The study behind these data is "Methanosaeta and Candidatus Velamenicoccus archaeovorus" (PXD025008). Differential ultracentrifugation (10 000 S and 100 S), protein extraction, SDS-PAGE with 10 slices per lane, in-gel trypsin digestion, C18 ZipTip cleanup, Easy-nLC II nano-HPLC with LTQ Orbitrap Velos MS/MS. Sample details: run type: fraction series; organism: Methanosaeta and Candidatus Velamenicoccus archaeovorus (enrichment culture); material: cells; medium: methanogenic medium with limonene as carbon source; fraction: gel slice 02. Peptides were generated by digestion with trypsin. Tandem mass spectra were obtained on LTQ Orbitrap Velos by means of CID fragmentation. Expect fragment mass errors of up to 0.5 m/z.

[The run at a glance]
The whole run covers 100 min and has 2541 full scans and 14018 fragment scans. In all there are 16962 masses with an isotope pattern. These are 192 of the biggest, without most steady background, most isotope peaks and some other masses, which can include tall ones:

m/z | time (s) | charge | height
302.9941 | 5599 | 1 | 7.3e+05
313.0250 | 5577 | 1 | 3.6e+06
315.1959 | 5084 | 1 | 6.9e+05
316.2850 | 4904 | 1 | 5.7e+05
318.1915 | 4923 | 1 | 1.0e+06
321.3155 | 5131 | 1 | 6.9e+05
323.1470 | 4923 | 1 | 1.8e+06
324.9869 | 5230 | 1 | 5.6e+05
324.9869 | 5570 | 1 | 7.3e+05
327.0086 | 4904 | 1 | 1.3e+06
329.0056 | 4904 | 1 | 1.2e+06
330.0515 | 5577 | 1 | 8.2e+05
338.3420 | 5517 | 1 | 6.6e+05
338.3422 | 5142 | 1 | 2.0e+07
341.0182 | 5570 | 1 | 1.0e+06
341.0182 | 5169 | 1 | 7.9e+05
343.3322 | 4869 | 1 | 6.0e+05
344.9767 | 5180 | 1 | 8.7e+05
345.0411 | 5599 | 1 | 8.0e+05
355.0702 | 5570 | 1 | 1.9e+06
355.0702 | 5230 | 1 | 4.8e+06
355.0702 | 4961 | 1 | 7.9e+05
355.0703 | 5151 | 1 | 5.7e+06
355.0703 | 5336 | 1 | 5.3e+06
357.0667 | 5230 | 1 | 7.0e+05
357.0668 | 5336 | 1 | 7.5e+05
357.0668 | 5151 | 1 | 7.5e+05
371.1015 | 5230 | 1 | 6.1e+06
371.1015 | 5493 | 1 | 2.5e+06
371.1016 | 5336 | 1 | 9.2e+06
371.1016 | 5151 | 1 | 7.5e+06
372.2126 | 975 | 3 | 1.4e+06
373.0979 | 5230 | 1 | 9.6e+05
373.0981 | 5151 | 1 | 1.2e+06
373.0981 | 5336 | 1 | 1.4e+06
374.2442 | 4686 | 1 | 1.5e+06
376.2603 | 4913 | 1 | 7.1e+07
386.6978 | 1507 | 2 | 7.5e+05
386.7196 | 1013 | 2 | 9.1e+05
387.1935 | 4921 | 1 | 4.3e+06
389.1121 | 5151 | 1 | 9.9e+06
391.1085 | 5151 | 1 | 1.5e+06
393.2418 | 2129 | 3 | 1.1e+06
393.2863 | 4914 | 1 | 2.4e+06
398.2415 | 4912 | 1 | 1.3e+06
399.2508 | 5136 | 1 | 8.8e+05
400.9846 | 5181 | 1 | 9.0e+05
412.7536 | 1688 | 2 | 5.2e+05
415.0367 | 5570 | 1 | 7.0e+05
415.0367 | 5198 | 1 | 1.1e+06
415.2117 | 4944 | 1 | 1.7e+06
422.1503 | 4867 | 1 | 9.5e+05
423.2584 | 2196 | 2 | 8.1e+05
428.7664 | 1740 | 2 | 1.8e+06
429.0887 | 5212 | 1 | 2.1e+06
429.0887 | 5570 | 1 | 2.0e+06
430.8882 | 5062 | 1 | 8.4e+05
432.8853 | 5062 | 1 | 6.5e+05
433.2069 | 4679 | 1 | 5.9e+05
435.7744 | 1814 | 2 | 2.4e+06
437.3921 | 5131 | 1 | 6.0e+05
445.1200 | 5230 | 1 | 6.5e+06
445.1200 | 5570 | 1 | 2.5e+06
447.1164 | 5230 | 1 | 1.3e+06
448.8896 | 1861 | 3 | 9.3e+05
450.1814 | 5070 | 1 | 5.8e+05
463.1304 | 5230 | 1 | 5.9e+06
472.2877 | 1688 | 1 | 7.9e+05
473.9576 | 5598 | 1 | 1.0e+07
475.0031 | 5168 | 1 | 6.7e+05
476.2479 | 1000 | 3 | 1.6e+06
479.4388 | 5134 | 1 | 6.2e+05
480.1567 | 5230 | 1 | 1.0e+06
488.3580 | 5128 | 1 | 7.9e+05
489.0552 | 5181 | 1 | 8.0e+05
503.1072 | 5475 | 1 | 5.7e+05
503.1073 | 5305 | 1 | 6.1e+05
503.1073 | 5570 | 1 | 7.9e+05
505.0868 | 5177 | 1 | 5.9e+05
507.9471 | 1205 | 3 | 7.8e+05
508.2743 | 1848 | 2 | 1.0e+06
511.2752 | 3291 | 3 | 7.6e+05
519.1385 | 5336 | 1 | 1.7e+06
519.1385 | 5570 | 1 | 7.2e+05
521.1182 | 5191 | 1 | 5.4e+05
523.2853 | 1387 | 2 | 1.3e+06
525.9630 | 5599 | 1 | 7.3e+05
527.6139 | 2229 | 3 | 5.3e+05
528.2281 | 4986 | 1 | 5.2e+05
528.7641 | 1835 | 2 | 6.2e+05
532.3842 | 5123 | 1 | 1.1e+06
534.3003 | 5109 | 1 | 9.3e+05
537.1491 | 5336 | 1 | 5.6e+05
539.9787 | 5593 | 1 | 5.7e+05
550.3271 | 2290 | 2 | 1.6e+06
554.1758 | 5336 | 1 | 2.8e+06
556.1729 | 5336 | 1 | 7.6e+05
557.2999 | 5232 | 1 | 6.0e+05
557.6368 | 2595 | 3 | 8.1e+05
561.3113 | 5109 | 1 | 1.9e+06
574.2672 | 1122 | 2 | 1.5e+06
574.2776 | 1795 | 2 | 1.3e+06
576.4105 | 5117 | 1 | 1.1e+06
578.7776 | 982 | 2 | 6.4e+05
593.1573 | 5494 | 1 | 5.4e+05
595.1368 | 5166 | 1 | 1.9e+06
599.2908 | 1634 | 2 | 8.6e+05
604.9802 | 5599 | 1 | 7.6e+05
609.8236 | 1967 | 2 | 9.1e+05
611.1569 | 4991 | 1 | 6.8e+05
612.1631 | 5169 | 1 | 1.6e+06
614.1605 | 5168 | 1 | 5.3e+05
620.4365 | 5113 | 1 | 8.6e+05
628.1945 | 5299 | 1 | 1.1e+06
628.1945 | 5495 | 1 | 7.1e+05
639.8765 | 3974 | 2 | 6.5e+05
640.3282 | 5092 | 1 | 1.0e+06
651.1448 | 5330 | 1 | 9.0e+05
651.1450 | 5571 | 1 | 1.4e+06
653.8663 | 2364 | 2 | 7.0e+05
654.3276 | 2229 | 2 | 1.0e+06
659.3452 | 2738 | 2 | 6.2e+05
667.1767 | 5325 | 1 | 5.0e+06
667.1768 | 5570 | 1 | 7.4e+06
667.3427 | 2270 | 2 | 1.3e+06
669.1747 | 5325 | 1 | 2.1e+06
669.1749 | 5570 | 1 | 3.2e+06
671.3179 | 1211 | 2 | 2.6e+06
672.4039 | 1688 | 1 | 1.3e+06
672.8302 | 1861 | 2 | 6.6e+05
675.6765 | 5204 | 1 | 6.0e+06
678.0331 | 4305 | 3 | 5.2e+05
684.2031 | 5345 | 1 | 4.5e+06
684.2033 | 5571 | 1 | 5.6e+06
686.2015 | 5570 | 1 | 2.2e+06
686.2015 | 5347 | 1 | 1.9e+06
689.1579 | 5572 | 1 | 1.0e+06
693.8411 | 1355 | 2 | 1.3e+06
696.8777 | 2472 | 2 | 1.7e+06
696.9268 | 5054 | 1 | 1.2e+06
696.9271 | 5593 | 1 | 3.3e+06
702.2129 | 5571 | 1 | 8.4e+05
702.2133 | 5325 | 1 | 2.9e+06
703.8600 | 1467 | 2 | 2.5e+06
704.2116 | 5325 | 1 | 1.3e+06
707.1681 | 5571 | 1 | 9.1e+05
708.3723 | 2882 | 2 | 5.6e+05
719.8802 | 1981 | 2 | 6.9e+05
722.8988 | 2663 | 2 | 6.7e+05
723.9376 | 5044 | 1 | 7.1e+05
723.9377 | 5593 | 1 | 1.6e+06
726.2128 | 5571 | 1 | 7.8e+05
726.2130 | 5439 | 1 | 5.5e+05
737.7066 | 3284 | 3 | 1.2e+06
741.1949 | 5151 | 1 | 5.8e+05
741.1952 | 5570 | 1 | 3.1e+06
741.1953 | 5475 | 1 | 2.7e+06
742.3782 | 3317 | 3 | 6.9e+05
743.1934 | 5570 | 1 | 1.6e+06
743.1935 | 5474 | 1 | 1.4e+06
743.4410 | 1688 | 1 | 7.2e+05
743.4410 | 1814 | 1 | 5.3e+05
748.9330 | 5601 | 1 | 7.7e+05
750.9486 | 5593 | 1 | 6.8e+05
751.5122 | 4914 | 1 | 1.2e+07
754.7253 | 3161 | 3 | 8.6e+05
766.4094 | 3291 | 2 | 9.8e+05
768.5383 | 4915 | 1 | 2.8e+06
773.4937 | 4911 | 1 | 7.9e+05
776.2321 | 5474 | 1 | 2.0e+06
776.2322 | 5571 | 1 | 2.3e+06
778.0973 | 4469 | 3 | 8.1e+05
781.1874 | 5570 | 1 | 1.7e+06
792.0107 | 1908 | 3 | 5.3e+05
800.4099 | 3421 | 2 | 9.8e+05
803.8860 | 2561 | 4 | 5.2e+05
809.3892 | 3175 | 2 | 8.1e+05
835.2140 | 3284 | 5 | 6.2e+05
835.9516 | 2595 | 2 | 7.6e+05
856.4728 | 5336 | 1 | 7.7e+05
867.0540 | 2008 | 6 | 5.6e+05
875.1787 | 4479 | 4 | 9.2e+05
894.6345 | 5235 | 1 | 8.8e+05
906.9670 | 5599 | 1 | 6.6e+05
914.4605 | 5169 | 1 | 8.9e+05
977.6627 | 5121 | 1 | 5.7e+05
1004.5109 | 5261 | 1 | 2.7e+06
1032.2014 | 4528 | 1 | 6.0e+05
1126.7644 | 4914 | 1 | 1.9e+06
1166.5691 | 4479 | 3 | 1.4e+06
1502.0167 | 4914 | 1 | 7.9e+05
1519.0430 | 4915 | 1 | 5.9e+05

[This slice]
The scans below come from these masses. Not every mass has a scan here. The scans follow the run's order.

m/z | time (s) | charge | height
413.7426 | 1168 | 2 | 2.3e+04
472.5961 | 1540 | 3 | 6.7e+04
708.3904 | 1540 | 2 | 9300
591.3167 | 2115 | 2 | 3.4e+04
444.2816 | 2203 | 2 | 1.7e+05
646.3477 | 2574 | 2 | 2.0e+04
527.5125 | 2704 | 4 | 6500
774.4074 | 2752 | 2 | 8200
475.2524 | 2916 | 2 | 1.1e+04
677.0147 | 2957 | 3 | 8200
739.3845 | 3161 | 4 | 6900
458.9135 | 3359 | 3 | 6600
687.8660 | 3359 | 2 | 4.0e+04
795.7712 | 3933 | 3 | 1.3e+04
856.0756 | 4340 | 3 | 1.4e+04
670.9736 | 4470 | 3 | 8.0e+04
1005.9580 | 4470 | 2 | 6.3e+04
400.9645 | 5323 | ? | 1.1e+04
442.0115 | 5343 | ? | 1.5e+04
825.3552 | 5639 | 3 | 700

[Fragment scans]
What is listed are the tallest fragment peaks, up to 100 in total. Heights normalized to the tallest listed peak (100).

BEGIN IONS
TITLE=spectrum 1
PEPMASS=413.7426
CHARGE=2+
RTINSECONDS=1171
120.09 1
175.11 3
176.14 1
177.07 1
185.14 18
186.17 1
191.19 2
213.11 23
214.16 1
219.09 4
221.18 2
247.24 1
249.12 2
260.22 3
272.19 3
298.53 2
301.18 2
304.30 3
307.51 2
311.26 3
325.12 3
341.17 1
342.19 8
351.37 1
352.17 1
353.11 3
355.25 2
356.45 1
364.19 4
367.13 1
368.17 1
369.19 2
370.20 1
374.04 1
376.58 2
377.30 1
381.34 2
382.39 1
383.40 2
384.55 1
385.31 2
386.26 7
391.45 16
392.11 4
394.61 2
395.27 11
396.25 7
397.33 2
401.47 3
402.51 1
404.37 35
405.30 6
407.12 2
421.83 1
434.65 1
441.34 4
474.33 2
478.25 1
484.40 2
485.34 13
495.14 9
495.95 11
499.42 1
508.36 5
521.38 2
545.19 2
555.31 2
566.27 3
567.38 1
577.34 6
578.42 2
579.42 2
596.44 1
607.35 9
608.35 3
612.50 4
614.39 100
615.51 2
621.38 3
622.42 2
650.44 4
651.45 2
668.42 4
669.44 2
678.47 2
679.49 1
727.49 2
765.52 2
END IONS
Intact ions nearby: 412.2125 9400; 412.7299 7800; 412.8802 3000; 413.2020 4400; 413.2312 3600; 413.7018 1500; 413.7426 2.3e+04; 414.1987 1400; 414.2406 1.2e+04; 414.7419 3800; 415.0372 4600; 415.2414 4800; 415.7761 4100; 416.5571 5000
Call: VIEVNPR
Match confidence: 99%
Peak assignments: 614.39 [y(5)] | 404.37 [p-18^2+] | 213.11 [b(2)] | 185.14 [a(2)] | 485.34 [y(4)] | 342.19 [b(3)] | 386.26 [y(3)] | 364.19 [y(6)^2+] | 441.34 [b(4)] | 272.19 [y(2)] | 175.11 [y(1)] | 555.31 [b(5)] | 369.19 [y(3)-17] | 615.51 [y(5) isotope]

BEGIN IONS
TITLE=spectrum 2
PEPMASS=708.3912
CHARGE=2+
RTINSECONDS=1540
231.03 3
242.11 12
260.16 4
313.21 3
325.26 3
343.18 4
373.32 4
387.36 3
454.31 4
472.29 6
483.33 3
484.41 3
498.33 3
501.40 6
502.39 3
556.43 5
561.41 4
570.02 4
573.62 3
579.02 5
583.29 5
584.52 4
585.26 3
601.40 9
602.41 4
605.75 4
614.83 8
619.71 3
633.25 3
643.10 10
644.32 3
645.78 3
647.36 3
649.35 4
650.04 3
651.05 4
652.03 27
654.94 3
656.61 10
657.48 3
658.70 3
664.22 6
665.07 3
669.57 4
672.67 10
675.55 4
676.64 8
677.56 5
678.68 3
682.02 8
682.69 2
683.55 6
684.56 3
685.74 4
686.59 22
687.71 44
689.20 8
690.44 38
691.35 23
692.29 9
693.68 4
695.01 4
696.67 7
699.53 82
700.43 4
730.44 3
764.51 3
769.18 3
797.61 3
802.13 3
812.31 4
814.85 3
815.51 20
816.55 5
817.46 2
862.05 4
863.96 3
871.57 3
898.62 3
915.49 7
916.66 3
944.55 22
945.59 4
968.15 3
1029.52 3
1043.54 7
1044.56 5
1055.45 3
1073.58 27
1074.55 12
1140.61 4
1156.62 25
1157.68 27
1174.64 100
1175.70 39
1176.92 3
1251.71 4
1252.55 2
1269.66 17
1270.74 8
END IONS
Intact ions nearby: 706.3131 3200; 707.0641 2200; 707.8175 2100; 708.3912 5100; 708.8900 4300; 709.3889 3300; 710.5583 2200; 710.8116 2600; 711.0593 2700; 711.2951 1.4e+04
Call: LKTEEENAQLLK
Match confidence: 99%
Peak assignments: 1174.64 [y(10)] | 699.53 [p-18^2+] | 1175.70 [y(10) isotope] | 1073.58 [y(9)] | 1157.68 [y(10)-17] | 652.03 [y(11)^2+] | 1156.62 [b(10)] | 686.59 [y(6)] | 944.55 [y(8)] | 815.51 [y(7)] | 1269.66 [b(11)] | 1074.55 [y(9) isotope] | 643.10 [y(11)-18^2+] | 601.40 [b(5)] | 1270.74 [b(11) isotope] | 1043.54 [b(9)] | 915.49 [b(8)] | 501.40 [y(4)] | 472.29 [b(4)] | 816.55 [y(7) isotope] | 583.29 [b(5)-18] | 1044.56 [b(9) isotope] | 454.31 [b(4)-18] | 260.16 [y(2)] | 343.18 [b(3)] | 602.41 [b(5) isotope] | 945.59 [y(8) isotope] | 1251.71 [b(11)-18] | 373.32 [y(3)] | 730.44 [b(6)] | 916.66 [b(8) isotope] | 483.33 [y(4)-18] | 325.26 [b(3)-18] | 1252.55 [b(11)-18 isotope]

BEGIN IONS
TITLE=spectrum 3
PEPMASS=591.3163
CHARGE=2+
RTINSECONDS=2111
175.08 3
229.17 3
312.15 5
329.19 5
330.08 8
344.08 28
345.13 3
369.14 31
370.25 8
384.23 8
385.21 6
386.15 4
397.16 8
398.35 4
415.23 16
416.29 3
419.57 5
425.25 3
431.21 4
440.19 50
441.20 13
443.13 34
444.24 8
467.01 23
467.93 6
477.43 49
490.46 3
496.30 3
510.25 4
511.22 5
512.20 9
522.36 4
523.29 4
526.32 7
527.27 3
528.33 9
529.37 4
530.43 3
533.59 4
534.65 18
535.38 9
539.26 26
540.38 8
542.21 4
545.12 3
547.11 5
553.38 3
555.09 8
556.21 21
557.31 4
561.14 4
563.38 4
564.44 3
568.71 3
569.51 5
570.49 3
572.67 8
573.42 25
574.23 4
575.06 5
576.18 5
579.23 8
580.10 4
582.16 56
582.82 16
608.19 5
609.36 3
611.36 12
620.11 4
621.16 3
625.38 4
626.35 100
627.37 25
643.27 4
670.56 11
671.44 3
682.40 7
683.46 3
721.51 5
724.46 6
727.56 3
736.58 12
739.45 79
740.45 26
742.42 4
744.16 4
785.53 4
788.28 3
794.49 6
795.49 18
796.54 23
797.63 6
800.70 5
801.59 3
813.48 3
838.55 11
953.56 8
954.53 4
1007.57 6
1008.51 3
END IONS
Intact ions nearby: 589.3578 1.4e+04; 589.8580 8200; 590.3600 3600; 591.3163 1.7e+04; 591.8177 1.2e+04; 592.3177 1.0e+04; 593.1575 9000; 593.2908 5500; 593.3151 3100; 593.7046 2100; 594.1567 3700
Call: IDDVLSVAGHR
Match confidence: 99%
Peak assignments: 626.35 [y(6)] | 739.45 [y(7)] | 582.16 [p-18^2+] | 440.19 [y(4)] | 477.43 [y(9)^2+] | 443.13 [b(4)] | 369.14 [y(3)] | 344.08 [b(3)] | 740.45 [y(7) isotope] | 539.26 [y(5)] | 627.37 [y(6) isotope] | 556.21 [b(5)] | 534.65 [y(10)^2+] | 415.23 [a(4)] | 441.20 [y(4) isotope] | 838.55 [y(8)] | 540.38 [y(5) isotope] | 953.56 [y(9)] | 370.25 [y(3) isotope] | 444.24 [b(4) isotope] | 1007.57 [b(10)] | 312.15 [y(2)] | 742.42 [b(7)] | 643.27 [b(6)] | 557.31 [b(5) isotope] | 954.53 [y(9) isotope] | 175.08 [y(1)] | 229.17 [b(2)] | 425.25 [b(4)-18] | 813.48 [b(8)] | 1008.51 [b(10) isotope]

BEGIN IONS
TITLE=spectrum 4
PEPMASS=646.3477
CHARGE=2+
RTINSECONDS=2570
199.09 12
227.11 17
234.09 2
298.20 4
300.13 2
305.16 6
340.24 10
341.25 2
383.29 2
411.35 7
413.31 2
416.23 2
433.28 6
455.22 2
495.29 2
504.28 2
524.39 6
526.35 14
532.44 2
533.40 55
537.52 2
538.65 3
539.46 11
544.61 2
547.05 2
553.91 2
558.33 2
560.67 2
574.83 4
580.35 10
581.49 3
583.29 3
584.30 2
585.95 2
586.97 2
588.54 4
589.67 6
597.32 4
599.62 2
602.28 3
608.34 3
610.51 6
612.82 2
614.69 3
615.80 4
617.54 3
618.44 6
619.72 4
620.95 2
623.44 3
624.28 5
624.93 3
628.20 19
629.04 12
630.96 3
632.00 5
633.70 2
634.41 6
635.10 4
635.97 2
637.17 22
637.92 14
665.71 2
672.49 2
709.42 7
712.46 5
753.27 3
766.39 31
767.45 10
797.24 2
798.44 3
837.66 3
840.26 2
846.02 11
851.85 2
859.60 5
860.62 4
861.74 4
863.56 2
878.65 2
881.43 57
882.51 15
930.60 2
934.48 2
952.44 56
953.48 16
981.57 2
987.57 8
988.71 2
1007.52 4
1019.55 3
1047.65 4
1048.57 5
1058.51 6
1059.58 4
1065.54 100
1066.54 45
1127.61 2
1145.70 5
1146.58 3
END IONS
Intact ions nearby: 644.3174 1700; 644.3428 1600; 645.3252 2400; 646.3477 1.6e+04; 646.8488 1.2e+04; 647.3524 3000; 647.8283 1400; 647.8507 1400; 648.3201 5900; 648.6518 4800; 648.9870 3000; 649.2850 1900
Call: IILADGEFQASK
Match confidence: 99%
Peak assignments: 1065.54 [y(10)] | 881.43 [y(8)] | 952.44 [y(9)] | 533.40 [y(10)^2+] | 1066.54 [y(10) isotope] | 766.39 [y(7)] | 637.17 [p-18^2+] | 227.11 [b(2)] | 953.48 [y(9) isotope] | 882.51 [y(8) isotope] | 526.35 [b(5)] | 199.09 [a(2)] | 340.24 [b(3)] | 580.35 [y(5)] | 767.45 [y(7) isotope] | 987.57 [b(9)] | 411.35 [b(4)] | 709.42 [y(6)] | 1058.51 [b(10)] | 433.28 [y(4)] | 305.16 [y(3)] | 1145.70 [b(11)] | 859.60 [b(8)] | 1048.57 [y(10)-17] | 712.46 [b(7)] | 1059.58 [b(10) isotope] | 1146.58 [b(11) isotope] | 583.29 [b(6)] | 581.49 [y(5) isotope] | 988.71 [b(9) isotope] | 1127.61 [b(11)-18] | 234.09 [y(2)] | 934.48 [y(9)-18]

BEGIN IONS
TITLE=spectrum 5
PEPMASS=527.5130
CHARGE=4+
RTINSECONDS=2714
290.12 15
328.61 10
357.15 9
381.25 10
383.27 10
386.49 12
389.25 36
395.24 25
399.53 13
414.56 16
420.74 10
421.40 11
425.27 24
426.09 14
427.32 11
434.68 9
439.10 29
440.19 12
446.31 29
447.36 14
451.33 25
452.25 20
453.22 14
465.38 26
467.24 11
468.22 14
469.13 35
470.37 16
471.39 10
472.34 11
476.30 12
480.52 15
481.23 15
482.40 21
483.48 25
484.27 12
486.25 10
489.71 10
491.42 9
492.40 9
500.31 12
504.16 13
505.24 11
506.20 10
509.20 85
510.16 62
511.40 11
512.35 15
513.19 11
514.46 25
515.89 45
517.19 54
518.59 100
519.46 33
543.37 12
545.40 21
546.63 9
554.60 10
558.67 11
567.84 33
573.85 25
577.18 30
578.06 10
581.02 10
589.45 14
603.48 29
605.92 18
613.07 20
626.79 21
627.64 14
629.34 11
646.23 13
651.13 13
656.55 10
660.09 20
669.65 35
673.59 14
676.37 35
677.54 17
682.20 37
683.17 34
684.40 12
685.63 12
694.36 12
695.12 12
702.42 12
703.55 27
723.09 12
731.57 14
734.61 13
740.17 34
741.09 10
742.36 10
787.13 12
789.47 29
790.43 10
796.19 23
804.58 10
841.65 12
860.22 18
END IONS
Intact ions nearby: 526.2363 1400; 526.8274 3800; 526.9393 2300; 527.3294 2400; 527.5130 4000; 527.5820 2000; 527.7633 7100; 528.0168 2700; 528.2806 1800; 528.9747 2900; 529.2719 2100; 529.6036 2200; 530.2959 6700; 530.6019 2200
Call: VKIEDAGDTEFLSGQQVDR
Match confidence: 99%
Peak assignments: 517.19 [y(4)] | 389.25 [y(3)] | 603.48 [b(11)^2+] | 789.47 [y(7)] | 703.55 [b(13)^2+] | 465.38 [b(9)^2+] | 660.09 [b(12)^2+] | 290.12 [y(2)] | 702.42 [y(6)] | 790.43 [y(7) isotope]

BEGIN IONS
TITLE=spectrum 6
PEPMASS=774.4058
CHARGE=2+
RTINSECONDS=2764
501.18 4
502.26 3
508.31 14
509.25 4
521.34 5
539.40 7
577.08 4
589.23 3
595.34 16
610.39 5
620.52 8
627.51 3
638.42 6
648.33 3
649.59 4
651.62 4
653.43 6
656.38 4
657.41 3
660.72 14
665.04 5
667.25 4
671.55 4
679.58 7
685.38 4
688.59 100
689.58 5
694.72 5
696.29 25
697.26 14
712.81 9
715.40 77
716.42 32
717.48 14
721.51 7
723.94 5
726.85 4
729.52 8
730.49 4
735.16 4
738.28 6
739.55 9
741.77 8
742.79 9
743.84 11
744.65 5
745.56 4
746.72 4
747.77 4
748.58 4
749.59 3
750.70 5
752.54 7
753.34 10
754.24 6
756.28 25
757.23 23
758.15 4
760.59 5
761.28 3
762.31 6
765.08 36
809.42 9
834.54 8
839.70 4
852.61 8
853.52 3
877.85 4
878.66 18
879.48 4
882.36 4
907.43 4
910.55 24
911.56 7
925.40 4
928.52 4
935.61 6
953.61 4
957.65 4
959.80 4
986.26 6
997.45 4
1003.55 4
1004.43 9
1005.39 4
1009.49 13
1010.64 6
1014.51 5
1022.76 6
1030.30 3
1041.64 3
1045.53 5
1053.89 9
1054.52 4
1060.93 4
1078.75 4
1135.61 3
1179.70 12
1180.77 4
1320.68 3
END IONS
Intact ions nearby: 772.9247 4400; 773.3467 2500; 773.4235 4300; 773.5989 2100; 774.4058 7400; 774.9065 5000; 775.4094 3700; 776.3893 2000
Call: TAPVGLVTLTSGEM[+15.9949]R
Match confidence: 99%
Peak assignments: 688.59 [y(13)^2+] | 765.08 [p-18^2+] | 696.29 [y(6)] | 910.55 [y(8)] | 595.34 [y(5)] | 508.31 [y(4)] | 697.26 [y(6) isotope] | 1009.49 [y(9)] | 1179.70 [y(11)] | 809.42 [y(7)] | 739.55 [b(8)] | 620.52 [b(7)-18] | 834.54 [b(9)-18] | 852.61 [b(9)] | 911.56 [y(8) isotope] | 539.40 [b(6)] | 721.51 [b(8)-18] | 1010.64 [y(9) isotope] | 638.42 [b(7)] | 1022.76 [b(11)-18] | 935.61 [b(10)-18] | 521.34 [b(6)-18] | 953.61 [b(10)] | 1180.77 [y(11) isotope] | 509.25 [y(4) isotope] | 853.52 [b(9) isotope]

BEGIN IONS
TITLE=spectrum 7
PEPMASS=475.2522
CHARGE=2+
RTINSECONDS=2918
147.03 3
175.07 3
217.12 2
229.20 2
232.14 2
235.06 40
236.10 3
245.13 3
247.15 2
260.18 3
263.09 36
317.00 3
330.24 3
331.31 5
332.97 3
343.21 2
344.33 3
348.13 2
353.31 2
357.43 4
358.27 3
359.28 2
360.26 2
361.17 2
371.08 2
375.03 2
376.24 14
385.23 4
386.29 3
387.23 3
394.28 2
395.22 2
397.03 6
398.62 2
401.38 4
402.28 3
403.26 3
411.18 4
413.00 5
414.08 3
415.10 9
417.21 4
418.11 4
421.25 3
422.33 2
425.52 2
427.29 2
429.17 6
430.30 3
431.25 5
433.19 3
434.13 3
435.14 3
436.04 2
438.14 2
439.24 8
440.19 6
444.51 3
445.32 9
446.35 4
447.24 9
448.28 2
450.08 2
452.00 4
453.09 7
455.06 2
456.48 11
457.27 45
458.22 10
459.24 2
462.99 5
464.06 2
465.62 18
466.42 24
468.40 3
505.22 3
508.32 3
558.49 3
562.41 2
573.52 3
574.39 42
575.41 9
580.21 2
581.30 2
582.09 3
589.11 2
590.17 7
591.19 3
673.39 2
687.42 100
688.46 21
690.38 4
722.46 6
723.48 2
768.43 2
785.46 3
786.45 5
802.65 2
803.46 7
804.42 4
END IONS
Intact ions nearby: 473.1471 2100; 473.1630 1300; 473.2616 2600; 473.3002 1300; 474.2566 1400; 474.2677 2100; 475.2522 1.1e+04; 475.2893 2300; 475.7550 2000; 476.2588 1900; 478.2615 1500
Call: DFLENAIK
Match confidence: 99%
Peak assignments: 687.42 [y(6)] | 574.39 [y(5)] | 235.06 [a(2)] | 263.09 [b(2)] | 466.42 [p-18^2+] | 688.46 [y(6) isotope] | 376.24 [b(3)] | 445.32 [y(4)] | 575.41 [y(5) isotope] | 803.46 [b(7)] | 786.45 [b(7)-17] | 331.31 [y(3)] | 690.38 [b(6)] | 804.42 [b(7) isotope] | 260.18 [y(2)] | 505.22 [b(4)] | 785.46 [b(7)-18] | 245.13 [b(2)-18]

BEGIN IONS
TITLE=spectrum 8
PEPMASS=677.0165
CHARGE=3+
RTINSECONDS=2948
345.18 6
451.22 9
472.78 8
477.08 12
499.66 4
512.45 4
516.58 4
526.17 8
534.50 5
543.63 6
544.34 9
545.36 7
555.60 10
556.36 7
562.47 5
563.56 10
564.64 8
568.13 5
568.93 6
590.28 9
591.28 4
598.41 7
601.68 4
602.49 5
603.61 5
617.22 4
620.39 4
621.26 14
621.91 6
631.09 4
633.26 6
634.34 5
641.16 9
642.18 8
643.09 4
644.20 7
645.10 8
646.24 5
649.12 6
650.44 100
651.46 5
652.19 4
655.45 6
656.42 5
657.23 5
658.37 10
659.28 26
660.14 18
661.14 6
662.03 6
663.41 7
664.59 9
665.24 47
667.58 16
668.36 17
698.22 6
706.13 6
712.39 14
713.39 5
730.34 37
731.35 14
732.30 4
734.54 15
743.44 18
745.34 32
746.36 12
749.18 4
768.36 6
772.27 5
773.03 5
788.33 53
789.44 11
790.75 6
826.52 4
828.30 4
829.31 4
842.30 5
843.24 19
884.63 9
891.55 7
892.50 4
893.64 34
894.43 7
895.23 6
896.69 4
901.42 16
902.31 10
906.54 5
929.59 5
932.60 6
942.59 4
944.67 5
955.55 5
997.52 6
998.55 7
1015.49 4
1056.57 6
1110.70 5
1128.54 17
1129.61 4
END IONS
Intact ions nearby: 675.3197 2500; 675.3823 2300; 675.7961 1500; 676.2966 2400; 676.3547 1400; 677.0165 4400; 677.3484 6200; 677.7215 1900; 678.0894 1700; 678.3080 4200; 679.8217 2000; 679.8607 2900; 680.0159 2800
Call: ISETIGEPSTILGEQETPK
Match confidence: 99%
Peak assignments: 650.44 [y(12)^2+] | 788.33 [y(7)] | 730.34 [b(7)] | 893.64 [b(17)^2+] | 843.24 [b(16)^2+] | 743.44 [y(14)^2+] | 1128.54 [b(11)] | 901.42 [y(8)] | 734.54 [y(14)-18^2+] | 731.35 [y(6)] | 621.26 [b(12)^2+] | 712.39 [b(7)-18] | 789.44 [y(7) isotope] | 902.31 [y(8) isotope] | 544.34 [b(5)] | 884.63 [b(17)-18^2+] | 451.22 [y(8)^2+] | 526.17 [b(5)-18] | 345.18 [y(3)] | 732.30 [y(6) isotope] | 1129.61 [b(11) isotope] | 1015.49 [b(10)]

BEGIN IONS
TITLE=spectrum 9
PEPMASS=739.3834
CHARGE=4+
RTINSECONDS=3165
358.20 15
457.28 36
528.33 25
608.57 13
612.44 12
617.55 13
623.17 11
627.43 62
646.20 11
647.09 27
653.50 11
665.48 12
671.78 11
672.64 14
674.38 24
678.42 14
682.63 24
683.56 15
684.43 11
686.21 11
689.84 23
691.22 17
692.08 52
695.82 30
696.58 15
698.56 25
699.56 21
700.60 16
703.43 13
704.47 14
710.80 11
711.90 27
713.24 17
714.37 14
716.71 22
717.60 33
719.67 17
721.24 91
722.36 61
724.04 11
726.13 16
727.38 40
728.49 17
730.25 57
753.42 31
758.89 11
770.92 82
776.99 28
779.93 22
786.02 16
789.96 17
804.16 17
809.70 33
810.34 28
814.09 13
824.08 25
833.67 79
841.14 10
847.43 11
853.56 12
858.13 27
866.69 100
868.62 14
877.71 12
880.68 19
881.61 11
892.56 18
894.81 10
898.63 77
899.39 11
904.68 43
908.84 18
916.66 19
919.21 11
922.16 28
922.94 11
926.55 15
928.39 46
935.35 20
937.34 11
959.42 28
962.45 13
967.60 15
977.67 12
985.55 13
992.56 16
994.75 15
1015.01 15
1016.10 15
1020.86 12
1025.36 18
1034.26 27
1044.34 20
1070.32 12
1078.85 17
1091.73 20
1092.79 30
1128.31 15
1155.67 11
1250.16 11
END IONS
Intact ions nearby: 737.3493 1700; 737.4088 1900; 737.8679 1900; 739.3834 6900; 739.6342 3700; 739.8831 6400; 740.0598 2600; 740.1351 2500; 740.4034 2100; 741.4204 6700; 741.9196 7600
Call: TAAPEDGIIVATTRPETM[+15.9949]LGDTAVAVNPK
Match confidence: 99%
Peak assignments: 627.43 [y(6)] | 928.39 [y(27)^3+] | 904.68 [y(26)^3+] | 457.28 [y(4)] | 858.13 [y(16)^2+] | 698.56 [y(7)] | 528.33 [y(5)] | 779.93 [y(15)^2+] | 1044.34 [y(20)^2+] | 1078.85 [b(21)^2+] | 992.56 [b(19)^2+] | 358.20 [y(3)] | 994.75 [y(19)^2+] | 967.60 [b(10)]

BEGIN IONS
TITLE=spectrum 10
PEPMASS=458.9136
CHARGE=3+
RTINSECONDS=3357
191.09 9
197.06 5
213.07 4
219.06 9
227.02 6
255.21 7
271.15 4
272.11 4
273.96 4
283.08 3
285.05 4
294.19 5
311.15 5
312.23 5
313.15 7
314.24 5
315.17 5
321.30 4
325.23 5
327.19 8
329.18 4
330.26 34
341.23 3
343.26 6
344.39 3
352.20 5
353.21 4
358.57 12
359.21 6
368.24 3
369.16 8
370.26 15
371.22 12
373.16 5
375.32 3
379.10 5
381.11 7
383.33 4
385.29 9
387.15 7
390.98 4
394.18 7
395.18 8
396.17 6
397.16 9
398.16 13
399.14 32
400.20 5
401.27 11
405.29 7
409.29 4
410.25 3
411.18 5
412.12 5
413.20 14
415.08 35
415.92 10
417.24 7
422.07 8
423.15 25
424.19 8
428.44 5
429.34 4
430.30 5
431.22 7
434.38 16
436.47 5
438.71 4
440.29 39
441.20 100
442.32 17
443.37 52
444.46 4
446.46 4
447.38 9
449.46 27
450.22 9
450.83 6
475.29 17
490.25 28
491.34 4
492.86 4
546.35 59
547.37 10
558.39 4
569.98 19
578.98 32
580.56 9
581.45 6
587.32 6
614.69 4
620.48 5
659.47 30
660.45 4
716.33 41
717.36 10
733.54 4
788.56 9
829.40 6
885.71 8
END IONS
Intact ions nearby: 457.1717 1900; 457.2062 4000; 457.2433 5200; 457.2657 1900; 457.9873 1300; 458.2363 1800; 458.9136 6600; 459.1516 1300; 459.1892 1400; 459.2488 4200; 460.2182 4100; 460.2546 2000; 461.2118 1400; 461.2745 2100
Call: AFGDVPEIANTLK
Match confidence: 99%
Peak assignments: 546.35 [y(5)] | 443.37 [y(8)^2+] | 716.33 [b(7)] | 415.08 [b(8)^2+] | 330.26 [y(6)^2+] | 578.98 [y(11)^2+] | 659.47 [y(6)] | 490.25 [b(5)] | 569.98 [y(11)-18^2+] | 475.29 [y(4)] | 434.38 [y(8)-18^2+] | 358.57 [b(7)^2+] | 717.36 [b(7) isotope] | 547.37 [y(5) isotope] | 219.06 [b(2)] | 191.09 [a(2)] | 788.56 [y(7)] | 395.18 [y(7)^2+] | 829.40 [b(8)] | 587.32 [b(6)] | 343.26 [y(3)-18] | 373.16 [b(4)-18] | 660.45 [y(6) isotope] | 491.34 [b(5) isotope]

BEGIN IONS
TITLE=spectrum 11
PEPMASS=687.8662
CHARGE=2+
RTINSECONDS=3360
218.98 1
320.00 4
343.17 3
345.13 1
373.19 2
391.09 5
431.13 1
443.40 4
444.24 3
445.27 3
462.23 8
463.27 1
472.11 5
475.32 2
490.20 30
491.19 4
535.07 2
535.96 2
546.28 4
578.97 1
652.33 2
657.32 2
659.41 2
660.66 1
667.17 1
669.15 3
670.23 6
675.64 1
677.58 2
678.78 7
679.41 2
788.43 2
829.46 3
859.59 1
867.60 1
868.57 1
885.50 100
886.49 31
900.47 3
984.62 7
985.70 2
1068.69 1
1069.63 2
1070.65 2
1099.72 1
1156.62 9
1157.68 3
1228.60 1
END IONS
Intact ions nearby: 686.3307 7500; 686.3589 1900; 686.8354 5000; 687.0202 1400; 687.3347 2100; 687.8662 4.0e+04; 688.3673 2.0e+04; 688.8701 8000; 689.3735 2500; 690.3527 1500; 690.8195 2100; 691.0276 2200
The same neutral mass as scan 10, in a different charge state and at about the same time. The peaks in common include that scan's b(5), b(8), y(4), y(5) and y(8)^2+.
Call: AFGDVPEIANTLK
Match confidence: 99%
Peak assignments: 885.50 [y(8)] | 886.49 [y(8) isotope] | 490.20 [b(5)] | 1156.62 [y(11)] | 462.23 [a(5)] | 678.78 [p-18^2+] | 984.62 [y(9)] | 391.09 [b(4)] | 472.11 [b(5)-18] | 546.28 [y(5)] | 443.40 [y(8)^2+] | 491.19 [b(5) isotope] | 1157.68 [y(11) isotope] | 829.46 [b(8)] | 343.17 [y(3)-18] | 900.47 [b(9)] | 985.70 [y(9) isotope] | 475.32 [y(4)] | 652.33 [y(12)^2+] | 373.19 [b(4)-18] | 1228.60 [b(12)]

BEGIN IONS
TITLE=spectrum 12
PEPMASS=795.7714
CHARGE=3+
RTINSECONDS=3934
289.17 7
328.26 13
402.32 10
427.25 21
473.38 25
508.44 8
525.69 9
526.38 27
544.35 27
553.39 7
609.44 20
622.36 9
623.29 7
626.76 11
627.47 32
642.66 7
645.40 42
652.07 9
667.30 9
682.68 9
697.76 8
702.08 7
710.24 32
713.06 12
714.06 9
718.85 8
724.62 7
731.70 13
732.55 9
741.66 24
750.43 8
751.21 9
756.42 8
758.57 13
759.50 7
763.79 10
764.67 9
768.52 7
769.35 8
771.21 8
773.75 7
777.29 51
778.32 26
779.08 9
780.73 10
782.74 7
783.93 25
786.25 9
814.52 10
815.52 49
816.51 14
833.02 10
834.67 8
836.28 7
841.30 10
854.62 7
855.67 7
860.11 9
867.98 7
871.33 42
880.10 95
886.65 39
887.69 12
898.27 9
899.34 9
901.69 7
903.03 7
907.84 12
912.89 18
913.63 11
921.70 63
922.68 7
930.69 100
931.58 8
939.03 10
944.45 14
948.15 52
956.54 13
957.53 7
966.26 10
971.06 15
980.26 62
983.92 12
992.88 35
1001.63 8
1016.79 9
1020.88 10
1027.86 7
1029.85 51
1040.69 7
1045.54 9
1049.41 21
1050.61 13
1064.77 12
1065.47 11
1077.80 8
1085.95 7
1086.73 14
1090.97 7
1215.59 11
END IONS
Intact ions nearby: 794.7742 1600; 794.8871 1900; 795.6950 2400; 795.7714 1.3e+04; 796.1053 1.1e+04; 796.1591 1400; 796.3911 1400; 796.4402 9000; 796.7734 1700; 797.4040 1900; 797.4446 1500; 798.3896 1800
Call: TLIVVTPSTDAGTGSVAGLTAALNR
Match confidence: 99%
Peak assignments: 930.69 [y(20)^2+] | 880.10 [y(19)^2+] | 921.70 [b(20)^2+] | 980.26 [y(21)^2+] | 948.15 [b(21)-18^2+] | 1029.85 [y(22)^2+] | 815.52 [y(8)] | 645.40 [y(6)] | 871.33 [b(19)^2+] | 886.65 [y(9)] | 992.88 [b(22)^2+] | 627.47 [b(6)] | 544.35 [y(5)] | 526.38 [b(5)] | 473.38 [y(4)] | 427.25 [b(4)] | 1049.41 [b(23)^2+] | 609.44 [b(6)-18] | 816.51 [y(8) isotope] | 758.57 [y(7)] | 328.26 [b(3)] | 887.69 [y(9) isotope] | 402.32 [y(3)] | 814.52 [b(18)^2+] | 786.25 [b(17)^2+] | 750.43 [b(16)^2+] | 508.44 [b(5)-18] | 289.17 [y(2)] | 724.62 [b(7)] | 759.50 [y(7) isotope]

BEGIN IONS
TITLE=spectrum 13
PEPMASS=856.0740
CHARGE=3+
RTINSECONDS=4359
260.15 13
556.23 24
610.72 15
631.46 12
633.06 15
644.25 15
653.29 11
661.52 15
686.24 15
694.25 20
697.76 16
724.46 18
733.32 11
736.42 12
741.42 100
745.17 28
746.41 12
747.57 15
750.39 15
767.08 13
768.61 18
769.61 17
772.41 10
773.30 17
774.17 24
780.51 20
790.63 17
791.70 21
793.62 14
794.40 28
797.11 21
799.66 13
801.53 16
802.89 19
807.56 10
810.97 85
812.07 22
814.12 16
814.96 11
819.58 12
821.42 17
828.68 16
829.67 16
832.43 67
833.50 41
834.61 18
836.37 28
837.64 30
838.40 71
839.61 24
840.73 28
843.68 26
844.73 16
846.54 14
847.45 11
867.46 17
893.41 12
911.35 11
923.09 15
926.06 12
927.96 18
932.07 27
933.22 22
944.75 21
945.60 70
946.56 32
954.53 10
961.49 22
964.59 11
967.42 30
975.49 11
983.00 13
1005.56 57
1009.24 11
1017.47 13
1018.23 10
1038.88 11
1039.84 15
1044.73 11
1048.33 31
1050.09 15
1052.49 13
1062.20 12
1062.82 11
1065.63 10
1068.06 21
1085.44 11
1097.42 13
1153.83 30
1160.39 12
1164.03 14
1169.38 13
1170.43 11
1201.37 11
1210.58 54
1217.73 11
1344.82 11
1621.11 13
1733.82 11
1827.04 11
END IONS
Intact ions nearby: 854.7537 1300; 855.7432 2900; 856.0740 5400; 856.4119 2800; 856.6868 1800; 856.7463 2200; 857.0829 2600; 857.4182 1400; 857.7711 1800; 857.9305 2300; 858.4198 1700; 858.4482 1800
Call: no peptide assigned

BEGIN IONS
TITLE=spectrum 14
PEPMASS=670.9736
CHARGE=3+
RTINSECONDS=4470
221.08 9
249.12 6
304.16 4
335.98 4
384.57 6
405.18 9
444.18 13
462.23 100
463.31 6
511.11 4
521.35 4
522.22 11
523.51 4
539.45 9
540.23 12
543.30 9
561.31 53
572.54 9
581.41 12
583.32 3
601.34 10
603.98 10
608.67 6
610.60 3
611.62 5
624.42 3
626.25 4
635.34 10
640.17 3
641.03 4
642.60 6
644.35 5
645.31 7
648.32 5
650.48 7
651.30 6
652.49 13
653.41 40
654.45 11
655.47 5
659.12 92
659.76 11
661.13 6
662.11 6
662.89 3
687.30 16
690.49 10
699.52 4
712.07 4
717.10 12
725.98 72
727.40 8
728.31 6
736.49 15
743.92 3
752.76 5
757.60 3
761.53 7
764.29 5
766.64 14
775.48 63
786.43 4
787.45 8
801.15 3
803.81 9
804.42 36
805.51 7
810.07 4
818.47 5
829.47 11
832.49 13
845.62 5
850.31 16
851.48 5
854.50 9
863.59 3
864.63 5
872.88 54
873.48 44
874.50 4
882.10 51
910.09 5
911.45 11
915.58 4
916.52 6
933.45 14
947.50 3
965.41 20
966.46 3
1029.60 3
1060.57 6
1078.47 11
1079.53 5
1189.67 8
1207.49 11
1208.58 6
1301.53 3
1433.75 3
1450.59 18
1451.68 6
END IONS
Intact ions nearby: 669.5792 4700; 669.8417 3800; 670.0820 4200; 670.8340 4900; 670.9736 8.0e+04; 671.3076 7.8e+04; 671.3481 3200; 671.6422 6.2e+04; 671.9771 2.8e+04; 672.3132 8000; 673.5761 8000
Call: TFSGFFYDLENEVGTER
Match confidence: 99%
Peak assignments: 462.23 [y(4)] | 725.98 [b(12)^2+] | 775.48 [b(13)^2+] | 872.88 [y(15)-18^2+] | 561.31 [y(5)] | 882.10 [y(15)^2+] | 804.42 [y(7)] | 965.41 [b(8)] | 1450.59 [b(12)] | 687.30 [b(6)] | 850.31 [b(7)] | 736.49 [y(12)^2+] | 933.45 [y(8)] | 652.49 [b(11)-18^2+] | 444.18 [y(4)-18] | 540.23 [b(5)] | 581.41 [y(10)^2+] | 522.22 [b(5)-18] | 1078.47 [b(9)] | 1207.49 [b(10)] | 829.47 [y(14)-18^2+] | 690.49 [y(6)] | 543.30 [y(5)-18] | 405.18 [y(3)] | 854.50 [b(15)^2+] | 803.81 [b(14)^2+] | 221.08 [a(2)] | 727.40 [y(12)-18^2+] | 805.51 [y(7) isotope] | 249.12 [b(2)] | 1451.68 [b(12) isotope] | 463.31 [y(4) isotope] | 1208.58 [b(10) isotope] | 851.48 [b(7) isotope] | 1079.53 [b(9) isotope] | 786.43 [y(7)-18] | 304.16 [y(2)] | 810.07 [y(13)^2+] | 966.46 [b(8) isotope]

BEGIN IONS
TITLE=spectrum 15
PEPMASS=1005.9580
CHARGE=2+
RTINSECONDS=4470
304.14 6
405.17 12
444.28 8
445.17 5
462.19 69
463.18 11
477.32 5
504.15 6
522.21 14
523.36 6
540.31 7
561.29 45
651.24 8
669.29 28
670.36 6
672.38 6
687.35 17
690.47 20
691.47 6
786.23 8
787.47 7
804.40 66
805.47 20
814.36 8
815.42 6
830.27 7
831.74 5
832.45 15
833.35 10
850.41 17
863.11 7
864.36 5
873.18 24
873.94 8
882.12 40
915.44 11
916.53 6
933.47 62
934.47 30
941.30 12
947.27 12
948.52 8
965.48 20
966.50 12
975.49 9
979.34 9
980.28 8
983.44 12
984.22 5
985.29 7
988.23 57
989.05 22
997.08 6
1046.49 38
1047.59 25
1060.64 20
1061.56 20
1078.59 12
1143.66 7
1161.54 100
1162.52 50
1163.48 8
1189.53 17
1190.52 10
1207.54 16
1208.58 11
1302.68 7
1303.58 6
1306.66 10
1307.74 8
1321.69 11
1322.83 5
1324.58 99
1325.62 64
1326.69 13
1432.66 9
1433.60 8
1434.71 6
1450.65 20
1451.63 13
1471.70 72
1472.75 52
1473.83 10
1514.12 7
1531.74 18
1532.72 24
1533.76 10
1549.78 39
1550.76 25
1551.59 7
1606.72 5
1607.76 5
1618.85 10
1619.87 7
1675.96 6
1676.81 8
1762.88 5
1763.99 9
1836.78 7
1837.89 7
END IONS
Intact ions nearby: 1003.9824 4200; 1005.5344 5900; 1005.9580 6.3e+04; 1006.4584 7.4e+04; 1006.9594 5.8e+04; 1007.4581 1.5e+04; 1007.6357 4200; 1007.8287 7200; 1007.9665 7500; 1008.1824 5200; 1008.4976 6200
Same neutral mass as scan 14, in a different charge state and at about the same time. The peaks in common include scan 14's y(2), y(3), y(4), y(5), y(6), y(7), y(8) and y(15)^2+.
Call: TFSGFFYDLENEVGTER
Match confidence: 99%
Peak assignments: 1161.54 [y(10)] | 1324.58 [y(11)] | 1471.70 [y(12)] | 462.19 [y(4)] | 804.40 [y(7)] | 1325.62 [y(11) isotope] | 933.47 [y(8)] | 1472.75 [y(12) isotope] | 1162.52 [y(10) isotope] | 561.29 [y(5)] | 882.12 [y(15)^2+] | 1549.78 [b(13)] | 1046.49 [y(9)] | 934.47 [y(8) isotope] | 669.29 [b(6)-18] | 1550.76 [b(13) isotope] | 1047.59 [y(9) isotope] | 1532.72 [b(13)-17] | 805.47 [y(7) isotope] | 690.47 [y(6)] | 1450.65 [b(12)] | 965.48 [b(8)] | 1531.74 [b(13)-18] | 687.35 [b(6)] | 850.41 [b(7)] | 1189.53 [b(10)-18] | 1207.54 [b(10)] | 832.45 [b(7)-18] | 522.21 [b(5)-18] | 1451.63 [b(12) isotope] | 405.17 [y(3)] | 966.50 [b(8) isotope] | 1078.59 [b(9)] | 463.18 [y(4) isotope] | 1208.58 [b(10) isotope] | 1321.69 [b(11)] | 915.44 [y(8)-18] | 1533.76 [b(13)-17 isotope] | 1190.52 [b(10)-18 isotope] | 833.35 [b(7)-18 isotope] | 1306.66 [y(11)-18] | 1618.85 [y(13)] | 1432.66 [b(12)-18] | 1307.74 [y(11)-18 isotope] | 444.28 [y(4)-18] | 1143.66 [y(10)-18] | 1837.89 [b(16) isotope] | 1836.78 [b(16)] | 540.31 [b(5)] | 1619.87 [y(13) isotope] | 916.53 [y(8)-18 isotope] | 691.47 [y(6) isotope] | 670.36 [b(6)-18 isotope] | 997.08 [p-18^2+] | 304.14 [y(2)] | 523.36 [b(5)-18 isotope] | 672.38 [y(6)-18] | 1762.88 [y(15)] | 1322.83 [b(11) isotope] | 1607.76 [b(14) isotope] | 1606.72 [b(14)]

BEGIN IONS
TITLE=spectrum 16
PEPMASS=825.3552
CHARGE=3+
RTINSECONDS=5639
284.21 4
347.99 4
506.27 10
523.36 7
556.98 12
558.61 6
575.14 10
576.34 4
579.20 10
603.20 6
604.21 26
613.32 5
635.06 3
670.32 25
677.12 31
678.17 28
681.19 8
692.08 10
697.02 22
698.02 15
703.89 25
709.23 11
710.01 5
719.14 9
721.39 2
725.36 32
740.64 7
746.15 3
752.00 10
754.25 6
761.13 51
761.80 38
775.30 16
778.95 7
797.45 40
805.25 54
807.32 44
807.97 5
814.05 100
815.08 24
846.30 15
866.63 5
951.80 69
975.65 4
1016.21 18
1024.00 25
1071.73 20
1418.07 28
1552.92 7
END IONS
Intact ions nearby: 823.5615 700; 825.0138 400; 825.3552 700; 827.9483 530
Call: no confident match

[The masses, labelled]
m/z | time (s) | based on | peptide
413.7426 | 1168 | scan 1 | VIEVNPR
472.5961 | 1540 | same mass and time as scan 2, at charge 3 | LKTEEENAQLLK
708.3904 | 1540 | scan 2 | LKTEEENAQLLK
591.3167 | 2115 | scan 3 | IDDVLSVAGHR
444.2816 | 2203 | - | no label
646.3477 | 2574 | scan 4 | IILADGEFQASK
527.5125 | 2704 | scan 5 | VKIEDAGDTEFLSGQQVDR
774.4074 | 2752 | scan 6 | TAPVGLVTLTSGEM[+15.9949]R
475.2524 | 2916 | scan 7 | DFLENAIK
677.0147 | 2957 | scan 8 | ISETIGEPSTILGEQETPK
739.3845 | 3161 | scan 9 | TAAPEDGIIVATTRPETM[+15.9949]LGDTAVAVNPK
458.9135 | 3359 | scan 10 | AFGDVPEIANTLK
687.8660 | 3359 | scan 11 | AFGDVPEIANTLK
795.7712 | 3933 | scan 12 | TLIVVTPSTDAGTGSVAGLTAALNR
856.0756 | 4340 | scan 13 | no label
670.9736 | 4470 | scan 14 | TFSGFFYDLENEVGTER
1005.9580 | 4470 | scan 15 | TFSGFFYDLENEVGTER
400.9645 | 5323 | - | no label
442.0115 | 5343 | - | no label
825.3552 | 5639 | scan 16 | no label